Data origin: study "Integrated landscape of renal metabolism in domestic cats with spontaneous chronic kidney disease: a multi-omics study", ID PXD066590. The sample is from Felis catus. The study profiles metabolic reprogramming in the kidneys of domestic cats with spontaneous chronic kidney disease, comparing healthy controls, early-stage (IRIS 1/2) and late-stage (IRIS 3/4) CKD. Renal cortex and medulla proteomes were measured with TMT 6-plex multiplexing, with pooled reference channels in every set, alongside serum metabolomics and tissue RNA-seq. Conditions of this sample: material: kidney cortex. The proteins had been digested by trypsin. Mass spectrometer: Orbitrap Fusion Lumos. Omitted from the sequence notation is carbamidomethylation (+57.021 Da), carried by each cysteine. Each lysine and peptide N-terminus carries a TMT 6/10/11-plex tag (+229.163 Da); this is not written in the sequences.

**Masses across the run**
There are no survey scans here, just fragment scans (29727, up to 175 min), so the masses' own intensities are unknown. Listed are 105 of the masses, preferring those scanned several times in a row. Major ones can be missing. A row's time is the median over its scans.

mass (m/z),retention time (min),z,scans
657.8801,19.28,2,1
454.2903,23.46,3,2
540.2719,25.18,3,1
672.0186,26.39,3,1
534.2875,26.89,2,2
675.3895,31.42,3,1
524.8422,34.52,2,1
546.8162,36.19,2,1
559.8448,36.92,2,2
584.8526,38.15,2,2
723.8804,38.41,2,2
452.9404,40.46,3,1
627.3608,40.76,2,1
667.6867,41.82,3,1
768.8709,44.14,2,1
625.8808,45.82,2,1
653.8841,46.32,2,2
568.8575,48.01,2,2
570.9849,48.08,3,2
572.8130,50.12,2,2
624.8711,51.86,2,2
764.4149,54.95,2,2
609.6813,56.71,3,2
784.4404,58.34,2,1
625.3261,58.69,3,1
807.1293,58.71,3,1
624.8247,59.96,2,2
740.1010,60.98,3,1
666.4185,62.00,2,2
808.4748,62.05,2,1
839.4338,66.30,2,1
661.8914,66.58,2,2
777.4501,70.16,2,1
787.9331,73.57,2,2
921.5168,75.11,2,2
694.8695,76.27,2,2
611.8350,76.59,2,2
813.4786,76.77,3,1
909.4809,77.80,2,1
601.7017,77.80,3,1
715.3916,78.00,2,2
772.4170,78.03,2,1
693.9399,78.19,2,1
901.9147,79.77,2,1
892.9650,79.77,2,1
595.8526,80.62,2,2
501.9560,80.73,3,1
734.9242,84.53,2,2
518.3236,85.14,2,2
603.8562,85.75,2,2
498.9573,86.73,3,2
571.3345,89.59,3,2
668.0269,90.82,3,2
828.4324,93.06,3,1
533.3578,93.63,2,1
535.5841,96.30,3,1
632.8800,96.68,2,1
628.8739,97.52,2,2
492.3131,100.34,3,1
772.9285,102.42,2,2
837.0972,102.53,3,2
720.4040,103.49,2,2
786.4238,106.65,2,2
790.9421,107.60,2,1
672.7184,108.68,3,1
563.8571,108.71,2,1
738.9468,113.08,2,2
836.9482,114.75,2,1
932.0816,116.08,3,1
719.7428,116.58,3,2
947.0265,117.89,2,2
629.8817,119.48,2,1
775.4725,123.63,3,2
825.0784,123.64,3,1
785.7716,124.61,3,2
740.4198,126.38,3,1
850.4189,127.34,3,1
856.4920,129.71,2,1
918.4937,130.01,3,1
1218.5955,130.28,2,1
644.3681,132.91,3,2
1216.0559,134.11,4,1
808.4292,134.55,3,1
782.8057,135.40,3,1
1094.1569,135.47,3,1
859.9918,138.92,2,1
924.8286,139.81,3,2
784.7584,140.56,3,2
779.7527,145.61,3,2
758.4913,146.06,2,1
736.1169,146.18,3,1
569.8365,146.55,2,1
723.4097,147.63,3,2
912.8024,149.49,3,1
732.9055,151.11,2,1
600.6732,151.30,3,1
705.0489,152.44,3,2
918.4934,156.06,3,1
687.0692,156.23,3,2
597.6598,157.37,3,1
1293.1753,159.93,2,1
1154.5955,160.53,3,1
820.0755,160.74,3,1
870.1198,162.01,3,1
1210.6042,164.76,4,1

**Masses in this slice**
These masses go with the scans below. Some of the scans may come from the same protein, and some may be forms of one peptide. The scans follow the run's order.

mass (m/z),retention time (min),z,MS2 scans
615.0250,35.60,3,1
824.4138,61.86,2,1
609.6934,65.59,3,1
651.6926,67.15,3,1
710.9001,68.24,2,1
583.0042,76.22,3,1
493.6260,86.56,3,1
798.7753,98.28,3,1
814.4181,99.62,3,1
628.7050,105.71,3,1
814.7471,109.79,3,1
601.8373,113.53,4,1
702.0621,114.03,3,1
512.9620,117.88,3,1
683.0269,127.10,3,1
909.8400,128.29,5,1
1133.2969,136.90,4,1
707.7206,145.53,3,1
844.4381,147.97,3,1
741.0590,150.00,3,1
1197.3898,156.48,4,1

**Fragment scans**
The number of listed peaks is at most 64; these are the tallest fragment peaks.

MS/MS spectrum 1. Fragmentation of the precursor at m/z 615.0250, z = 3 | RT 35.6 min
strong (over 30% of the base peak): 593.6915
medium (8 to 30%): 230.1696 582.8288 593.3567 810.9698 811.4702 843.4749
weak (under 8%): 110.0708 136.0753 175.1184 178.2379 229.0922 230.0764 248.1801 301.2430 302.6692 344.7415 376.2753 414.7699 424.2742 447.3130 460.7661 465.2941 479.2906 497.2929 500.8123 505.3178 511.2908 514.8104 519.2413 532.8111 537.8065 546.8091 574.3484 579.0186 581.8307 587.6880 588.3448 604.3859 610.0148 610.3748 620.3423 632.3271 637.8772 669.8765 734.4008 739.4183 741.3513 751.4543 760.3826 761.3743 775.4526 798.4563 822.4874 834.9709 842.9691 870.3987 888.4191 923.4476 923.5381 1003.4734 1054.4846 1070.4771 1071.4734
Explained peaks: 376.2753: y1 +K | 505.3178: y2 +E | 604.3859: y3 +V | 751.4543: y4 +F | 822.4874: y5 +A | 923.5381: y6 +T | 460.7661: b4^2 | 511.2908: b5^2 +T | 546.8091: b6^2 +A | 620.3423: b7^2 +F | 669.8765: b8^2 +V | 734.4008: b9^2 +E | 537.8065: b6-18^2 | 593.6915: parent-64^3 | 230.1696: cleaved tag
Peptide: KEGM(+15.99)TAFVEK
Estimated probability: 90%
Not ruled out: none in contention
From: Enoyl-CoA hydratase, mitochondrial (A0ABI7X9J1)

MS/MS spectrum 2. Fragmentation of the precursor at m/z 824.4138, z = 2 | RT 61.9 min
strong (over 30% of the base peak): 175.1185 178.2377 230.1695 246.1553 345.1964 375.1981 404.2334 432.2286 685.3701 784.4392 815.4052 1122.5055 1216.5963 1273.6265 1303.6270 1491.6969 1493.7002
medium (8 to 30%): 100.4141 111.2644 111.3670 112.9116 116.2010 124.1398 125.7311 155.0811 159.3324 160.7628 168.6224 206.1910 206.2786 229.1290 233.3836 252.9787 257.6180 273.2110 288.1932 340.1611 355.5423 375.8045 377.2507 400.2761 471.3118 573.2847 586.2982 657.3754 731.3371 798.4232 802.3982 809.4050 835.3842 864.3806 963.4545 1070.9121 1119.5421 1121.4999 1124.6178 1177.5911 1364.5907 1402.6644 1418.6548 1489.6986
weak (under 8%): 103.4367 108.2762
Explained peaks: 175.1185: y1 +R | 246.1553: y2 +A | 375.1981: y3 +E | 864.3806: y7 | 963.4545: y8 +V | 1119.5421: y10 +GV | 1216.5963: y11 +P | 1303.6270: y12 +S | 345.1964: b1 +D | 432.2286: b2 +S | 586.2982: b4 +PG | 685.3701: b5 +V | 784.4392: b6 +V | 1273.6265: b10 | 1402.6644: b11 +E | 229.1290: y2-17 | 404.2334: a2 | 657.3754: a5 | 815.4052: parent-18^2 | 155.0811: int(PG) | 230.1695: cleaved tag
Peptide: DSPGVVTCLDEAR
Estimated probability: 99%
Not ruled out: none in contention
From: Ubiquitin-like modifier-activating enzyme 1 (UBA1, A0ABI7WAR7)

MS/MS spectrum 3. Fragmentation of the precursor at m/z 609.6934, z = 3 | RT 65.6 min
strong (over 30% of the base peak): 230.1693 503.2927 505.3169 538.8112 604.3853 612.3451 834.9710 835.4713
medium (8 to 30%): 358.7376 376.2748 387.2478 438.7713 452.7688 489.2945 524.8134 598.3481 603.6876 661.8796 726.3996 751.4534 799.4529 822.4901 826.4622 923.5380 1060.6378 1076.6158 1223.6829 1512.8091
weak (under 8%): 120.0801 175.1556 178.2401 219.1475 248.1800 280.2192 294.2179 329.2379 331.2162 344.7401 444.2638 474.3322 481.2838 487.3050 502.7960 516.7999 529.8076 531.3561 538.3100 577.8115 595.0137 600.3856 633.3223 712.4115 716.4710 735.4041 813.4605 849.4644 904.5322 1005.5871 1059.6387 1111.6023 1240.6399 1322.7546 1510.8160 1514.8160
Compared with scan 1, the neutral mass is about 15.99 Da lighter. Shared peaks include scan 1's y1, y2, y3, y4, y5 and y6. Moved by the same mass, divided by the ion's charge: that scan's b4^2 to 452.7688, b5^2 to 503.2927, b6^2 to 538.8112, b7^2 to 612.3451, b8^2 to 661.8796.
Explained peaks: 376.2748: y1 +K | 505.3169: y2 +E | 604.3853: y3 +V | 751.4534: y4 +F | 822.4901: y5 +A | 923.5380: y6 +T | 1111.6023: y8 +GM | 1240.6399: y9 +E | 294.2179: b1^2 +K | 716.4710: b2 +E | 358.7376: b2^2 | 387.2478: b3^2 +G | 904.5322: b4 +M | 452.7688: b4^2 | 1005.5871: b5 +T | 503.2927: b5^2 | 1076.6158: b6 +A | 538.8112: b6^2 | 1223.6829: b7 +F | 612.3451: b7^2 | 1322.7546: b8 +V | 661.8796: b8^2 | 726.3996: b9^2 +E | 487.3050: y2-18 | 529.8076: b6-18^2 | 603.6876: parent-18^3 | 120.0801: immonium F | 230.1693: cleaved tag
Peptide: KEGMTAFVEK
Estimated probability: 99%
Not ruled out: none in contention
From: Enoyl-CoA hydratase, mitochondrial (A0ABI7X9J1)

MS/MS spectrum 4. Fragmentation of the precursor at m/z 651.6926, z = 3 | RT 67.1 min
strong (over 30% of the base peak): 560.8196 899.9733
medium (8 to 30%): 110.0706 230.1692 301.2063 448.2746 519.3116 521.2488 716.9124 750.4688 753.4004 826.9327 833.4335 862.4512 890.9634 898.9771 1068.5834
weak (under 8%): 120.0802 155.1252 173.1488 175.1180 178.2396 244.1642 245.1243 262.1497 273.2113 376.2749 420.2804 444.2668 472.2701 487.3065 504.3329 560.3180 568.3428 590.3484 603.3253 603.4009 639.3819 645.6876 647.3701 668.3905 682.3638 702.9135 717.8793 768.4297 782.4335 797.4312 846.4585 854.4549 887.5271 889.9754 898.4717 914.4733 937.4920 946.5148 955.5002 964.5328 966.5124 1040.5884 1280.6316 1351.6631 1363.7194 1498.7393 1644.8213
Explained peaks: 175.1180: y1 +R | 262.1497: y2 +S | 521.2488: y4 +MQ | 560.8196: y7^2 +IKE | 1363.7194: y10 +GAD | 682.3638: y10^2 | 717.8793: y11^2 +A | 753.4004: y12^2 +A | 826.9327: y13^2 +F | 301.2063: b1 +A | 448.2746: b2 +F | 519.3116: b3 +A | 590.3484: b4 +A | 647.3701: b5 +G | 833.4335: b7 +AD | 946.5148: b8 +I | 716.9124: b10^2 +KE | 782.4335: b11^2 +M | 846.4585: b12^2 +Q | 889.9754: b13^2 +S | 245.1243: y2-17 | 273.2113: a1 | 420.2804: a2 | 645.6876: parent-18^3 | 487.3065: int(KE) | 120.0802: immonium F | 230.1692: cleaved tag
Peptide: AFAAGADIKEMQSR
Estimated probability: 99%
Not ruled out: none in contention
From: Enoyl-CoA hydratase, mitochondrial (A0ABI7X9J1)

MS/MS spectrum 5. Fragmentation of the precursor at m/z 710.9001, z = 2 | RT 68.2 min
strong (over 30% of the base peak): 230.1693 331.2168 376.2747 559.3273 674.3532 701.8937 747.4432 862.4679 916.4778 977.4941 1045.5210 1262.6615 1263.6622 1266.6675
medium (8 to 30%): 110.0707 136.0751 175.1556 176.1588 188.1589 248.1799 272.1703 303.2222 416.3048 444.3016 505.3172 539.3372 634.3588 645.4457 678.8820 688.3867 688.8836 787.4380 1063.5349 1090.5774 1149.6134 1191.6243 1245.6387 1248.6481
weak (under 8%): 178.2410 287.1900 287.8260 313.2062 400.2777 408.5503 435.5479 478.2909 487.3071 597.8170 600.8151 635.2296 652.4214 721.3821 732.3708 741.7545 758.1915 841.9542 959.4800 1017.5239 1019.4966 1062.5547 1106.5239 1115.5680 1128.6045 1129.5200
Explained peaks: 376.2747: y1 +K | 505.3172: y2 +E | 634.3588: y3 +E | 747.4432: y4 +L | 862.4679: y5 +D | 977.4941: y6 +D | 1090.5774: y7 +I | 331.2168: b1 +T | 444.3016: b2 +I | 559.3273: b3 +D | 674.3532: b4 +D | 787.4380: b5 +L | 916.4778: b6 +E | 1045.5210: b7 +E | 487.3071: y2-18 | 959.4800: y6-18 | 303.2222: a1 | 416.3048: a2 | 1017.5239: a7 | 701.8937: parent-18^2 | 230.1693: cleaved tag
Peptide: TIDDLEEK
Estimated probability: 99%
Not ruled out: none in contention
From: Tropomyosin 4 (TPM4, A0ABI7YWZ5)

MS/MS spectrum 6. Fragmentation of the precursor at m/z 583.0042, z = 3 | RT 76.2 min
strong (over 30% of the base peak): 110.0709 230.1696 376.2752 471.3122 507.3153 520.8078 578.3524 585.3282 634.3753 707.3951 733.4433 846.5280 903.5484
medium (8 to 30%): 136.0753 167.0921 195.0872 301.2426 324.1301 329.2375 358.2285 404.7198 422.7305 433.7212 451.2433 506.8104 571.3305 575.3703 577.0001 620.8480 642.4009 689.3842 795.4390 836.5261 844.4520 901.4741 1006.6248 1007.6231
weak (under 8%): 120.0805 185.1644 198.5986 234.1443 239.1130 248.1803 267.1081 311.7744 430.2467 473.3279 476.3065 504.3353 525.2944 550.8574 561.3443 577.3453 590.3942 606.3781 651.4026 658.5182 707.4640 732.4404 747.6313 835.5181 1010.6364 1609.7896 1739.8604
Explained peaks: 376.2752: y1 +K | 507.3153: y2 +M | 578.3524: y3 +A | 707.3951: y4 +E | 844.4520: y5 +H | 422.7305: y5^2 | 901.4741: y6 +G | 451.2433: y6^2 | 358.2285: b1 +Q | 471.3122: b2 +L | 634.3753: b3 +Y | 733.4433: b4 +V | 846.5280: b5 +L | 903.5484: b6 +G | 520.8078: b7^2 +H | 585.3282: b8^2 +E | 620.8480: b9^2 +A | 689.3842: y4-18 | 606.3781: a3 | 577.0001: parent-18^3 | 167.0921: int(GH-28) | 195.0872: int(GH) | 239.1130: int(HE-28) | 267.1081: int(HE) | 324.1301: int(GHE) | 110.0709: immonium H | 136.0753: immonium Y | 230.1696: cleaved tag
Peptide: QLYVLGHEAMK
Estimated probability: 99%
Not ruled out: none in contention
From: Ubiquitin-like modifier-activating enzyme 1 (UBA1, A0ABI7WAR7)

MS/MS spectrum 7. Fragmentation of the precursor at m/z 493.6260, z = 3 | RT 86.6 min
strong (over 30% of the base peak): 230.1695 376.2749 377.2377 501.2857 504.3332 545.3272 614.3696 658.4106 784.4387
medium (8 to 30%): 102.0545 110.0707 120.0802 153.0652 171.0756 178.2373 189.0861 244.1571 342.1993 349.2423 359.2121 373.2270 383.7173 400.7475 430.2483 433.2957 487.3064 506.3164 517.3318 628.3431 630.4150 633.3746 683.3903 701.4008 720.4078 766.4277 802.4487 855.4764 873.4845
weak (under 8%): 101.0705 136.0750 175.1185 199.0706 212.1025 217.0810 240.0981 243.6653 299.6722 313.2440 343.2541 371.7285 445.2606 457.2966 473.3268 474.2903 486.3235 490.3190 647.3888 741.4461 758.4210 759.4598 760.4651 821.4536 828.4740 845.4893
Explained peaks: 376.2749: y1 +K | 504.3332: y2 +Q | 633.3746: y3 +E | 720.4078: y4 +S | 821.4536: y5 +T | 377.2377: b1 +F | 474.2903: b2 +P | 545.3272: b3 +A | 658.4106: b4 +L | 759.4598: b5 +T | 486.3235: y2-18 | 487.3064: y2-17 | 244.1571: y2-17^2 | 741.4461: b5-18 | 828.4740: b6-18 | 349.2423: a1 | 517.3318: a3 | 630.4150: a4 | 101.0705: immonium Q | 102.0545: immonium E | 120.0802: immonium F | 230.1695: cleaved tag
Peptide: FPALTSEQK
Estimated probability: 99%
Not ruled out: none in contention
From: Fructose-bisphosphate aldolase (ALDOB, A0ABI7WN22)

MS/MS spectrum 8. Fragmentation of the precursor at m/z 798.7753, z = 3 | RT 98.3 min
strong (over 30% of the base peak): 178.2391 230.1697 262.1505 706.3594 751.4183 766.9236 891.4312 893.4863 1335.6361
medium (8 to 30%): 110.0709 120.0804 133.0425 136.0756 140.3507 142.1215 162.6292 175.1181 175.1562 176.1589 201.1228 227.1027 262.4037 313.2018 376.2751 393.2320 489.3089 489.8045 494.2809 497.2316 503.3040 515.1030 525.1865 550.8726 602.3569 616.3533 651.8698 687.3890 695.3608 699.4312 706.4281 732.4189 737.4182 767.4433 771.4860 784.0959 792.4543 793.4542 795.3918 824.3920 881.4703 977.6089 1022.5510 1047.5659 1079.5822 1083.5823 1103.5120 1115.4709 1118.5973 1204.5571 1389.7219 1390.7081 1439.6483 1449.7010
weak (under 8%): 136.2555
Explained peaks: 175.1181: y1 +R | 893.4863: y7 | 1389.7219: y12 | 695.3608: y12^2 | 1047.5659: y19^2 | 313.2018: b4^2 | 503.3040: b8^2 | 616.3533: b10^2 +PE | 651.8698: b11^2 +A | 687.3890: b12^2 +A | 751.4183: b13^2 +Q | 881.4703: b15^2 +PY | 792.4543: b6-17 | 497.2316: int(PEAAQ) | 120.0804: immonium F | 136.0756: immonium Y | 230.1697: cleaved tag
Peptide: AAPRPSPVPEAAQPYLFTPR
Estimated probability: 90%
Not ruled out: none in contention
From: Myosin heavy chain 14 (MYH14, A0ABI8A7B1)

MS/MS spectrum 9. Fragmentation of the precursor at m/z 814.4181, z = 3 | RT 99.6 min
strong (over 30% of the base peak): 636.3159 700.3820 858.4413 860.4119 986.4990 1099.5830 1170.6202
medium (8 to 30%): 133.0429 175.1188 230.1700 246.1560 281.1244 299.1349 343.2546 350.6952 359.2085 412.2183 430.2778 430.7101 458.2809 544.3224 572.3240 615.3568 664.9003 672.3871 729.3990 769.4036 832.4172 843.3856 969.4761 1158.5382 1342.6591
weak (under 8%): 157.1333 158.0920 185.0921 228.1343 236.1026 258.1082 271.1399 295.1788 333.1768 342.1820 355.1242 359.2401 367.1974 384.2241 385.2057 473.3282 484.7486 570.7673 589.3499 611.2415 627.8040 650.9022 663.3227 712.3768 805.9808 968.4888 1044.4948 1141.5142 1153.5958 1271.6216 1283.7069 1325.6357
Explained peaks: 175.1188: y1 +R | 246.1560: y2 +A | 359.2401: y3 +L | 430.2778: y4 +A | 544.3224: y5 +N | 615.3568: y6 +A | 729.3990: y7 +N | 858.4413: y8 +E | 986.4990: y9 +Q | 1099.5830: y10 +I | 1170.6202: y11 +A | 1283.7069: y12 +L | 343.2546: b1 +I | 458.2809: b2 +D | 572.3240: b3 +N | 700.3820: b4 +Q | 860.4119: b5 +C | 1044.4948: b7 +PS | 1158.5382: b8 +N | 1271.6216: b9 +L | 1342.6591: b10 +A | 158.0920: y1-17 | 712.3768: y7-17 | 968.4888: y9-18 | 969.4761: y9-17 | 484.7486: y9-18^2 | 1153.5958: y11-17 | 843.3856: b5-17 | 1141.5142: b8-17 | 1325.6357: b10-17 | 672.3871: a4 | 832.4172: a5 | 185.0921: int(PS) | 228.1343: int(NL) | 258.1082: int(QE) | 281.1244: int(PSN-18) | 299.1349: int(PSN) | 412.2183: int(PSNL) | 133.0429: immonium C(cam) | 230.1700: cleaved tag
Peptide: IDNQCPSNLAIQENANALAR
Estimated probability: 99%
Not ruled out: none in contention
From: Fructose-bisphosphate aldolase (ALDOB, A0ABI7WN22)

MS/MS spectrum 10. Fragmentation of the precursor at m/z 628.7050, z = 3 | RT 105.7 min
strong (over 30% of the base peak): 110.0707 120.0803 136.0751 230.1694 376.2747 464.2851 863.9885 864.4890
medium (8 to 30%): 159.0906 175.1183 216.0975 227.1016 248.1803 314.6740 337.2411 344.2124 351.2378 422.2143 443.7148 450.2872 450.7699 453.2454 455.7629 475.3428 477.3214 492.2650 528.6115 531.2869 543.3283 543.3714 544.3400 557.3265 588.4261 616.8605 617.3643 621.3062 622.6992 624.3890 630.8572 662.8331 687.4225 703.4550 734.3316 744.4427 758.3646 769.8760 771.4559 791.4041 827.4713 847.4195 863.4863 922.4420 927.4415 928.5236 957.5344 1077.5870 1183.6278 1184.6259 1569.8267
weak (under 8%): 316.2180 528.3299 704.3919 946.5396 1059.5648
Explained peaks: 376.2747: y1 +K | 477.3214: y2 +T | 624.3890: y3 +F | 771.4559: y4 +F | 957.5344: y5 +W | 1183.6278: y7 +PE | 344.2124: b1 +N | 351.2378: b2^2 +K | 464.2851: b4^2 +PE | 557.3265: b5^2 +W | 630.8572: b6^2 +F | 704.3919: b7^2 +F | 316.2180: a1 | 622.6992: parent-18^3 | 120.0803: immonium F | 159.0906: immonium W | 230.1694: cleaved tag | 1184.6259: y7 13C
Peptide: NKPEWFFTK
Estimated probability: 99%
Not ruled out: none in contention
From: Glutathione-dependent dehydroascorbate reductase (GSTO1, A0ABI7VZB1)

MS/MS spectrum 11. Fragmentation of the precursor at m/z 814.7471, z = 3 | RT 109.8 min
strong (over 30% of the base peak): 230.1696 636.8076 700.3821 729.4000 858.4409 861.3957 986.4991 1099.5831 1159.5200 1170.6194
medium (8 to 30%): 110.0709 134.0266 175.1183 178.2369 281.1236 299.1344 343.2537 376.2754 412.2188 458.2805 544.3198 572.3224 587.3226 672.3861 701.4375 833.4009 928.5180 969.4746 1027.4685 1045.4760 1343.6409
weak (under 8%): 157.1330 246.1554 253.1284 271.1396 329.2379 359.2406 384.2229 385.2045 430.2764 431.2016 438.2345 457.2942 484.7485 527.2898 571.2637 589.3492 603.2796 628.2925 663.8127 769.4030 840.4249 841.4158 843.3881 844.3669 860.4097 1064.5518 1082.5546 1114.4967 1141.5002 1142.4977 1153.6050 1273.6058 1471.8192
Compared with scan 9, this peptide measures about 0.99 Da heavier. Recurring here: scan 9's y3, y4, y5, y7, y8, y9, y10 and y11. Moved by the same mass: scan 9's b5 to 861.3957, b7 to 1045.4760, b8 to 1159.5200, b10 to 1343.6409.
Explained peaks: 175.1183: y1 +R | 246.1554: y2 +A | 359.2406: y3 +L | 430.2764: y4 +A | 544.3198: y5 +N | 729.4000: y7 +NA | 858.4409: y8 +E | 986.4991: y9 +Q | 1099.5831: y10 +I | 1170.6194: y11 +A | 343.2537: b1 +I | 458.2805: b2 +D | 572.3224: b3 +N | 861.3957: b5 +Q(+0.98)C | 1045.4760: b7 +PS | 1159.5200: b8 +N | 1343.6409: b10 +LA | 527.2898: y5-17 | 840.4249: y8-18 | 841.4158: y8-17 | 969.4746: y9-17 | 484.7485: y9-18^2 | 1082.5546: y10-17 | 843.3881: b5-18 | 844.3669: b5-17 | 1027.4685: b7-18 | 1142.4977: b8-17 | 833.4009: a5 | 281.1236: int(PSN-18) | 299.1344: int(PSN) | 412.2188: int(PSNL) | 230.1696: cleaved tag
Peptide: IDNQ(+0.98)CPSNLAIQENANALAR
Estimated probability: 65%
Not ruled out: IDN(+0.98)QCPSNLAIQENANALAR (20%); IDNQCPSN(+0.98)LAIQENANALAR (10%)
Same sequence; the site is what is uncertain.
From: Fructose-bisphosphate aldolase (ALDOB, A0ABI7WN22)

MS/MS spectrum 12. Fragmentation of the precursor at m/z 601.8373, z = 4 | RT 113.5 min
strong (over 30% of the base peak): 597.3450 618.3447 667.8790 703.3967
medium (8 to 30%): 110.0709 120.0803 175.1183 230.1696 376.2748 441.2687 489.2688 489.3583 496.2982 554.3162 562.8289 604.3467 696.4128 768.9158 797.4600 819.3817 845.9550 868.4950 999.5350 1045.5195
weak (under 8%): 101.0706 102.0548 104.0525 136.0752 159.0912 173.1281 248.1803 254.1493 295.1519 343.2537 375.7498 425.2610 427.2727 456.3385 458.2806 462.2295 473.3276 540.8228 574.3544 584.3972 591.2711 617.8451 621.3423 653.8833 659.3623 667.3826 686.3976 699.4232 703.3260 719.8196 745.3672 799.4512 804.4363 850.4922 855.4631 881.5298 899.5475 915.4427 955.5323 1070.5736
Explained peaks: 175.1183: y1 +R | 425.2610: y3 +LH | 496.2982: y4 +A | 597.3450: y5 +T | 696.4128: y6 +V | 797.4600: y7 +T | 868.4950: y8 +A | 999.5350: y9 +M | 1070.5736: y10 +A | 375.7498: b2^2 +KY | 881.5298: b3 +M | 441.2687: b3^2 | 554.3162: b5^2 +PE | 618.3447: b6^2 +Q | 667.8790: b7^2 +V | 703.3967: b8^2 +A | 768.9158: b9^2 +M | 804.4363: b10^2 +A | 295.1519: y2-17 | 850.4922: y8-18 | 659.3623: b7-17^2 | 845.9550: b11-18^2 | 101.0706: immonium Q | 102.0548: immonium E | 104.0525: immonium M | 110.0709: immonium H | 136.0752: immonium Y | 230.1696: cleaved tag
Peptide: KYMPEQVAMATVTALHR
Estimated probability: 99%
Not ruled out: none in contention
From: Fructose-bisphosphate aldolase (ALDOB, A0ABI7WN22)

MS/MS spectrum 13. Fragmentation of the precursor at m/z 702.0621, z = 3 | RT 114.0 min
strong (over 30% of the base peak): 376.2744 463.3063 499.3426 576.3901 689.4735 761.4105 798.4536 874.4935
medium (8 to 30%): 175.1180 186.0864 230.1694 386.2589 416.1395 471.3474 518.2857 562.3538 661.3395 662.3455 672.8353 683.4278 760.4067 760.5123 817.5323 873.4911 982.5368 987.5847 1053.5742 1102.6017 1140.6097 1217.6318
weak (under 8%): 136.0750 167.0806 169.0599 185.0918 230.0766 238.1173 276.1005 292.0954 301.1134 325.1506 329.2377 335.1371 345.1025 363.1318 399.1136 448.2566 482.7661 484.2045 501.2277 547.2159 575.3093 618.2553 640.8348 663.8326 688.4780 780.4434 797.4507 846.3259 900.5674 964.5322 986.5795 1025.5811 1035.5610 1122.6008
Explained peaks: 376.2744: y1 +K | 463.3063: y2 +S | 576.3901: y3 +I | 689.4735: y4 +L | 760.5123: y5 +A | 817.5323: y6 +G | 329.2377: b1 +V | 386.2589: b2 +G | 499.3426: b3 +I | 683.4278: b5 +PS | 798.4536: b6 +D | 982.5368: b8 +PS | 1053.5742: b9 +A | 1140.6097: b10 +S | 900.5674: y7-64 | 780.4434: b6-18 | 964.5322: b8-18 | 1035.5610: b9-18 | 1122.6008: b10-18 | 471.3474: a3 | 1025.5811: a9 | 167.0806: int(PS-18) | 185.0918: int(PS) | 276.1005: int(M(+15.99)GA) | 292.0954: int(SM(+15.99)G) | 363.1318: int(ASM(+15.99)G) | 484.2045: int(PSDPS) | 547.2159: int(PSASM(+15.99)G) | 230.1694: cleaved tag
Peptide: VGIPSDPSASM(+15.99)GALISK
Estimated probability: 99%
Not ruled out: none in contention
From: Aldehyde dehydrogenase domain-containing protein (ALDH8A1, A0ABI7X8L8)

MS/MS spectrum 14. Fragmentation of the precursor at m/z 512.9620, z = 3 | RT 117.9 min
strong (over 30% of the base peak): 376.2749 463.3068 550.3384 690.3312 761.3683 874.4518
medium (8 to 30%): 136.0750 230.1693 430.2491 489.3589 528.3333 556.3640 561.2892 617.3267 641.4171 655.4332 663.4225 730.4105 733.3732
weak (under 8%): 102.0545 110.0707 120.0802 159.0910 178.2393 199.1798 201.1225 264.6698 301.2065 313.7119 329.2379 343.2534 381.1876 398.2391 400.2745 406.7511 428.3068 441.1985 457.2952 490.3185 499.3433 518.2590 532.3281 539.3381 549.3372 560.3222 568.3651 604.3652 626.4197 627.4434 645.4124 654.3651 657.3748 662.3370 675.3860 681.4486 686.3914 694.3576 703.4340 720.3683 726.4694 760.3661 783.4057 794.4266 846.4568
Explained peaks: 376.2749: y1 +K | 463.3068: y2 +S | 550.3384: y3 +S | 663.4225: y4 +L | 301.2065: b1 +A | 430.2491: b2 +E | 561.2892: b3 +M | 690.3312: b4 +E | 761.3683: b5 +A | 874.4518: b6 +L | 532.3281: y3-18 | 645.4124: y4-18 | 662.3370: a4 | 733.3732: a5 | 846.4568: a6 | 201.1225: int(LS) | 102.0545: immonium E | 230.1693: cleaved tag
Peptide: AEMEALLSSK
Estimated probability: 99%
Not ruled out: none in contention
From: Myosin heavy chain 14 (MYH14, A0ABI8A7B1)

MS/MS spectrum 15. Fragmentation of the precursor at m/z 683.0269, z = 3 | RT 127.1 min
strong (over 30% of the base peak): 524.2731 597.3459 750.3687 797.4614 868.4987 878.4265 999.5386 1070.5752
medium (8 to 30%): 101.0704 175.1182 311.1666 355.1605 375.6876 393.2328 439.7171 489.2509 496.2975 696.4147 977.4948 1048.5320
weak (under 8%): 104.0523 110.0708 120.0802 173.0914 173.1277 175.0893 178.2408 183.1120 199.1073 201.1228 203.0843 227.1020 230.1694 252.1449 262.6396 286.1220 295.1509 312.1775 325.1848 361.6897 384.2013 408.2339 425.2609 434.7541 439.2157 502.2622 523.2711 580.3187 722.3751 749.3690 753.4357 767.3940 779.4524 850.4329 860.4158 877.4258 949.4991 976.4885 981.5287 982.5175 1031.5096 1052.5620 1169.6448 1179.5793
Against scan 12, this peptide measures about 357.26 Da lighter. Shared peaks include scan 12's y3, y4, y5, y6, y7, y8, y9 and y10. Shifted by that mass: that scan's b3 to 524.2731 (b2 here).
Explained peaks: 175.1182: y1 +R | 312.1775: y2 +H | 425.2609: y3 +L | 496.2975: y4 +A | 597.3459: y5 +T | 696.4147: y6 +V | 797.4614: y7 +T | 868.4987: y8 +A | 434.7541: y8^2 | 999.5386: y9 +M | 1070.5752: y10 +A | 1169.6448: y11 +V | 393.2328: b1 +Y | 524.2731: b2 +M | 750.3687: b4 +PE | 878.4265: b5 +Q | 977.4948: b6 +V | 1048.5320: b7 +A | 1179.5793: b8 +M | 295.1509: y2-17 | 408.2339: y3-17 | 580.3187: y5-17 | 779.4524: y7-18 | 981.5287: y9-18 | 982.5175: y9-17 | 1052.5620: y10-18 | 860.4158: b5-18 | 1031.5096: b7-17 | 722.3751: a4 | 850.4329: a5 | 949.4991: a6 | 173.0914: int(AT) | 173.1277: int(TV-28) | 175.0893: int(AM-28) | 183.1120: int(TV-18) | 199.1073: int(PE-28) | 201.1228: int(TV) | 203.0843: int(AM) | 227.1020: int(PE) | 355.1605: int(PEQ) | 101.0704: immonium Q | 104.0523: immonium M | 110.0708: immonium H | 230.1694: cleaved tag
Peptide: YMPEQVAMATVTALHR
Estimated probability: 99%
Not ruled out: none in contention
From: Fructose-bisphosphate aldolase (ALDOB, A0ABI7WN22)

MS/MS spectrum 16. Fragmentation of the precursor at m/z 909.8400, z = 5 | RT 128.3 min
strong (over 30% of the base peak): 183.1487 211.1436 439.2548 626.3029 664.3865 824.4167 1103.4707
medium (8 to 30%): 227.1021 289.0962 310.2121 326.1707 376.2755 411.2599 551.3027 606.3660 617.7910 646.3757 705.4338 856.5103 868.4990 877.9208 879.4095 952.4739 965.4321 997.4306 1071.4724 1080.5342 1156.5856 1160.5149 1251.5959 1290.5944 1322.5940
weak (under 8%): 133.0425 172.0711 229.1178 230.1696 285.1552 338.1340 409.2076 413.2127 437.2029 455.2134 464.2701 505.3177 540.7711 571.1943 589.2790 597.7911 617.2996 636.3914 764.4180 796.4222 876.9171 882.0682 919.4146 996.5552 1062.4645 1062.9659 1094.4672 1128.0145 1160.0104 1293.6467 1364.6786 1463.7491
Explained peaks: 376.2755: y1 +K | 505.3177: y2 +E | 606.3660: y3 +T | 705.4338: y4 +V | 868.4990: y5 +Y | 996.5552: y6 +Q | 1156.5856: y7 +C | 1293.6467: y8 +H | 997.4306: y14^2 | 1103.4707: y16^2 +PD | 1160.0104: y17^2 +L | 1322.5940: y20^2 +PEV | 882.0682: y20^3 | 464.2701: b2 +YA | 551.3027: b3 +S | 664.3865: b4 +I | 824.4167: b5 +C | 952.4739: b6 +Q | 1080.5342: b7 +Q | 1251.5959: b9 +NG | 1364.6786: b10 +L | 1463.7491: b11 +V | 965.4321: y14-64^2 | 1071.4724: y16-64^2 | 1094.4672: y16-18^2 | 1128.0145: y17-64^2 | 1290.5944: y20-64^2 | 646.3757: b4-18 | 636.3914: a4 | 796.4222: a5 | 285.1552: int(NGL) | 310.2121: int(LVP) | 326.1707: int(VEP) | 413.2127: int(QNGL) | 439.2548: int(PIVE) | 455.2134: int(VEPE) | 133.0425: immonium C(cam) | 230.1696: cleaved tag | 1160.5149: y17^2 13C
Peptide: YASICQQNGLVPIVEPEVLPDGDHDM(+15.99)EHCQYVTEK
Estimated probability: 99%
Not ruled out: none in contention
From: Fructose-bisphosphate aldolase (ALDOB, A0ABI7WN22)

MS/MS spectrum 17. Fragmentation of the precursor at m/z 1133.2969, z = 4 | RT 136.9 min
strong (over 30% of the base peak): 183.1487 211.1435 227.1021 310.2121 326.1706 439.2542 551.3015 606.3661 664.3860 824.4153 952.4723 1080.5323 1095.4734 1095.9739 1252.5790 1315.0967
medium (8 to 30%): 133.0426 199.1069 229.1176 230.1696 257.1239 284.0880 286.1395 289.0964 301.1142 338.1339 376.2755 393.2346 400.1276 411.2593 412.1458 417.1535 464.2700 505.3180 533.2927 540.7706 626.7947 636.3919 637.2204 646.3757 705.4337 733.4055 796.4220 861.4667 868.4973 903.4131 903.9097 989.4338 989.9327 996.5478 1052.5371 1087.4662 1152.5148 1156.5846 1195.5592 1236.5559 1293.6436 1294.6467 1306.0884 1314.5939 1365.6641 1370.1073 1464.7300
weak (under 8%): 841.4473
Relative to scan 16, the neutral mass is about 15.01 Da lighter. Recurring here: scan 16's y1, y2, y3, y4, y5, y6, y7 and y8.
Explained peaks: 376.2755: y1 +K | 505.3180: y2 +E | 606.3661: y3 +T | 705.4337: y4 +V | 868.4973: y5 +Y | 996.5478: y6 +Q | 1156.5846: y7 +C | 1293.6436: y8 +H | 903.4131: y12^2 | 989.4338: y14^2 +GD | 1095.4734: y16^2 +PD | 1314.5939: y20^2 | 393.2346: b1 +Y | 464.2700: b2 +A | 551.3015: b3 +S | 664.3860: b4 +I | 824.4153: b5 +C | 952.4723: b6 +Q | 1080.5323: b7 +Q | 1195.5592: b8 +N(+0.98) | 1252.5790: b9 +G | 1365.6641: b10 +L | 1464.7300: b11 +V | 1306.0884: y20-17^2 | 1370.1073: y21-18^2 | 533.2927: b3-18 | 646.3757: b4-18 | 636.3919: a4 | 796.4220: a5 | 1052.5371: a7 | 183.1487: int(PI-28) | 199.1069: int(EP-28) | 211.1435: int(PI) | 227.1021: int(EP) | 229.1176: int(VE) | 257.1239: int(QQ) | 286.1395: int(N(+0.98)GL) | 289.0964: int(CQ) | 301.1142: int(QN(+0.98)G) | 310.2121: int(LVP) | 326.1706: int(VEP) | 417.1535: int(CQQ) | 439.2542: int(PIVE) | 637.2204: int(PDGDHD) | 133.0426: immonium C(cam) | 230.1696: cleaved tag | 903.9097: y12^2 13C | 989.9327: y14^2 13C | 1095.9739: y16^2 13C | 1294.6467: y8 13C | 1315.0967: y20^2 13C
Peptide: YASICQQN(+0.98)GLVPIVEPEVLPDGDHDMEHCQYVTEK
Estimated probability: 99%
Not ruled out: none in contention
From: Fructose-bisphosphate aldolase (ALDOB, A0ABI7WN22)

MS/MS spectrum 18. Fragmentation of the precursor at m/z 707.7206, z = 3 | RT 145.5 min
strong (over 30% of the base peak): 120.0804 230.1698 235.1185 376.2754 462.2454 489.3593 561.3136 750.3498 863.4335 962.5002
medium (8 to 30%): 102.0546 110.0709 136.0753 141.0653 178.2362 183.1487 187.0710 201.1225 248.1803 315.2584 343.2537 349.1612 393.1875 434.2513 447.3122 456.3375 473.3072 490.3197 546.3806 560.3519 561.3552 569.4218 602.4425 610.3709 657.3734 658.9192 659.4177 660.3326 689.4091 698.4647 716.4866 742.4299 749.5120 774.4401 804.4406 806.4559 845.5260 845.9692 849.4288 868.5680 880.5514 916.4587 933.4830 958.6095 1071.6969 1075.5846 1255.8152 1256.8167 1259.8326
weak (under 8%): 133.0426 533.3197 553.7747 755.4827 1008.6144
Explained peaks: 376.2754: y1 +K | 447.3122: y2 +A | 561.3552: y3 +N | 689.4091: y4 +Q | 804.4406: y5 +D | 933.4830: y6 +E | 750.3498: b4 | 863.4335: b5 +L | 962.5002: b6 +V | 1075.5846: b7 +L | 916.4587: y6-17 | 102.0546: immonium E | 120.0804: immonium F | 230.1698: cleaved tag
Peptide: FEEDLVLLEDQNAK
Estimated probability: 99%
Not ruled out: none in contention
From: Myosin heavy chain 14 (MYH14, A0ABI8A7B1)
Likely co-fragmented peptide: LLIEGLGLK [z=2] - 456.3375: b2 | 489.3593: y2 | 546.3806: y3 | 569.4218: b3 | 698.4647: b4 | 716.4866: y5 | 755.4827: b5 | 845.5260: y6 | 868.5680: b6 | 958.6095: y7 | 1071.6969: y8

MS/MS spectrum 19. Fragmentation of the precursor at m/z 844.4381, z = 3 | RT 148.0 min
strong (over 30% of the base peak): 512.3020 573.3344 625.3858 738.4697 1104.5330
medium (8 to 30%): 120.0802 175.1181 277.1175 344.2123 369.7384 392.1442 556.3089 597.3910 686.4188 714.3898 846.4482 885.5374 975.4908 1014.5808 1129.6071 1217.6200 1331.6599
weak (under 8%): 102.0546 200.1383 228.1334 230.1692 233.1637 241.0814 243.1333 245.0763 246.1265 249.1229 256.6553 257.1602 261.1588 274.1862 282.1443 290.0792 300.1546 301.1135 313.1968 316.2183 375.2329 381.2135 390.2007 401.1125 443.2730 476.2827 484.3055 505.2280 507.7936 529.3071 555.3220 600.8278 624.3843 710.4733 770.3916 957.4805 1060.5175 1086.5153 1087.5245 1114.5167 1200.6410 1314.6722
Explained peaks: 175.1181: y1 +R | 274.1862: y2 +V | 375.2329: y3 +T | 476.2827: y4 +T | 573.3344: y5 +P | 686.4188: y6 +I | 846.4482: y7 +C | 975.4908: y8 +E | 1104.5330: y9 +E | 1217.6200: y10 +L | 1331.6599: y11 +N | 344.2123: b1 +N | 512.3020: b3 +PA | 625.3858: b4 +I | 738.4697: b5 +I | 885.5374: b6 +F | 1014.5808: b7 +E | 1129.6071: b8 +D | 1200.6410: b9 +A | 257.1602: y2-17 | 555.3220: y5-18 | 556.3089: y5-17 | 957.4805: y8-18 | 1086.5153: y9-18 | 316.2183: a1 | 484.3055: a3 | 597.3910: a4 | 710.4733: a5 | 200.1383: int(NL-28) | 228.1334: int(NL) | 233.1637: int(IF-28) | 243.1333: int(LE) | 245.0763: int(ED) | 249.1229: int(FE-28) | 261.1588: int(IF) | 277.1175: int(FE) | 282.1443: int(PTT-18) | 290.0792: int(EC) | 300.1546: int(PTT) | 301.1135: int(DAN) | 390.2007: int(IFE) | 392.1442: int(FED) | 505.2280: int(IFED) | 102.0546: immonium E | 120.0802: immonium F | 230.1692: cleaved tag | 1087.5245: y9-18 13C
Peptide: NPAIIFEDANLEECIPTTVR
Estimated probability: 99%
Not ruled out: none in contention
From: Aldehyde dehydrogenase domain-containing protein (ALDH8A1, A0ABI7X8L8)

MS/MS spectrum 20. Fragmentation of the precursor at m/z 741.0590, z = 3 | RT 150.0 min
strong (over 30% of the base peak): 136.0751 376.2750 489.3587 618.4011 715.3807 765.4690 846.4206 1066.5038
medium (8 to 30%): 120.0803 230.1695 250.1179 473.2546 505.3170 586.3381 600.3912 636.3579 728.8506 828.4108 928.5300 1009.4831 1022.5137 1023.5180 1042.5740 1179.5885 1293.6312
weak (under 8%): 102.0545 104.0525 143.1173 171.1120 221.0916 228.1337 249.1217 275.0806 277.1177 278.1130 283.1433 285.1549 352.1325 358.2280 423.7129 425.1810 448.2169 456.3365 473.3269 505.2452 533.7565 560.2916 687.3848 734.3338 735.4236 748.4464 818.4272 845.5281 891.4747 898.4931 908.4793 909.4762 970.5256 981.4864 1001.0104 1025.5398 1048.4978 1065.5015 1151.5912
Explained peaks: no assignments
Peptide: none found

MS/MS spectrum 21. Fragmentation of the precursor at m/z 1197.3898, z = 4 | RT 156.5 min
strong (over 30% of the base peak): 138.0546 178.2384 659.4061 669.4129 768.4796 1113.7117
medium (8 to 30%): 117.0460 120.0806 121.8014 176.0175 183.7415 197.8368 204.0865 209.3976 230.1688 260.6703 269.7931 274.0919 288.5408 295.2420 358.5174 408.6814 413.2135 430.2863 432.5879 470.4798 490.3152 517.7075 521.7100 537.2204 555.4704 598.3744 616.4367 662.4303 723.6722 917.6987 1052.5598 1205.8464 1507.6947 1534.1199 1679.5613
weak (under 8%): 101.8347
Explained peaks: 659.4061: y3 +PWK | 1113.7117: y5 +PK | 662.4303: y7^2 +PL | 430.2863: b2 +TV | 598.3744: b4 +PA | 669.4129: b5 +A | 768.4796: b6 +V | 413.2135: int(NLNA) | 120.0806: immonium F | 230.1688: cleaved tag
Peptide: TVPAAVPGICFLSGGM(+15.99)SEEDATLNLNAINLCPLPKPWK as its M+2 isotope
Estimated probability: 20%
Not ruled out: TVPAAVPGICFLSGGM(+15.99)SEEDATLN(+0.98)LNAINLCPLPKPWK as its M+1 isotope (10%); TVPAAVPGICFLSGGM(+15.99)SEEDATLNLN(+0.98)AINLCPLPKPWK as its M+1 isotope (10%); TVPAAVPGICFLSGGM(+15.99)SEEDATLNLNAIN(+0.98)LCPLPKPWK as its M+1 isotope (10%)
Deamidation and a 13C precursor both add about 1 Da.
From: Fructose-bisphosphate aldolase (ALDOB, A0ABI7WN22), if the peptide is right

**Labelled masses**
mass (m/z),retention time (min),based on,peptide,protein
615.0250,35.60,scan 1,KEGM(+15.99)TAFVEK,"Enoyl-CoA hydratase, mitochondrial (A0ABI7X9J1)"
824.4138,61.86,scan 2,DSPGVVTCLDEAR,UBA1
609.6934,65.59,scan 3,KEGMTAFVEK,"Enoyl-CoA hydratase, mitochondrial (A0ABI7X9J1)"
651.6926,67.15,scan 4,AFAAGADIKEMQSR,"Enoyl-CoA hydratase, mitochondrial (A0ABI7X9J1)"
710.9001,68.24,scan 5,TIDDLEEK,TPM4
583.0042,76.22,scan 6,QLYVLGHEAMK,UBA1
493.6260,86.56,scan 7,FPALTSEQK,ALDOB
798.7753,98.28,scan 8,AAPRPSPVPEAAQPYLFTPR,MYH14
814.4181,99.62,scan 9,IDNQCPSNLAIQENANALAR,ALDOB
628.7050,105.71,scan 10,NKPEWFFTK,GSTO1
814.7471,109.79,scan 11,IDNQ(+0.98)CPSNLAIQENANALAR (site uncertain),ALDOB
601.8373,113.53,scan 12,KYMPEQVAMATVTALHR,ALDOB
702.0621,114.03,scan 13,VGIPSDPSASM(+15.99)GALISK,ALDH8A1
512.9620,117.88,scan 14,AEMEALLSSK,MYH14
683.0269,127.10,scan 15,YMPEQVAMATVTALHR,ALDOB
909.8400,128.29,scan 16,YASICQQNGLVPIVEPEVLPDGDHDM(+15.99)EHCQYVTEK,ALDOB
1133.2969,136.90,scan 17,YASICQQN(+0.98)GLVPIVEPEVLPDGDHDMEHCQYVTEK,ALDOB
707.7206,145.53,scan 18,FEEDLVLLEDQNAK,MYH14
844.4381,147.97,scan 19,NPAIIFEDANLEECIPTTVR,ALDH8A1
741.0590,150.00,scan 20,unassigned,-
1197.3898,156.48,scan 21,TVPAAVPGICFLSGGM(+15.99)SEEDATLNLNAINLCPLPKPWK as its M+2 isotope (only a guess),"ALDOB, if the peptide is right"

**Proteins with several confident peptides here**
- Scans 1, 3 and 4: 2 peptides of Enoyl-CoA hydratase, mitochondrial (A0ABI7X9J1). These scans cover residues 317-330 and 497-506 of its 514 residues.
- Scans 2 and 6: 2 peptides of Ubiquitin-like modifier-activating enzyme 1 (UBA1, A0ABI7WAR7). These scans cover residues 72-82 and 241-253 of its 1072 residues.
- Scans 7, 9, 11, 12, 15, 16 and 17: 5 peptides of Fructose-bisphosphate aldolase (ALDOB, A0ABI7WN22). These scans cover residues 33-41, 182-236 and 271-287 of its 392 residues. Scan 21 may belong here too.
- Scans 8, 14 and 18: 3 peptides of Myosin heavy chain 14 (MYH14, A0ABI8A7B1). These scans cover residues 13-32, 951-964 and 1479-1488 of its 1949 residues.
- Scans 13 and 19: 2 peptides of Aldehyde dehydrogenase domain-containing protein (ALDH8A1, A0ABI7X8L8). These scans cover residues 289-308 and 347-363 of its 518 residues.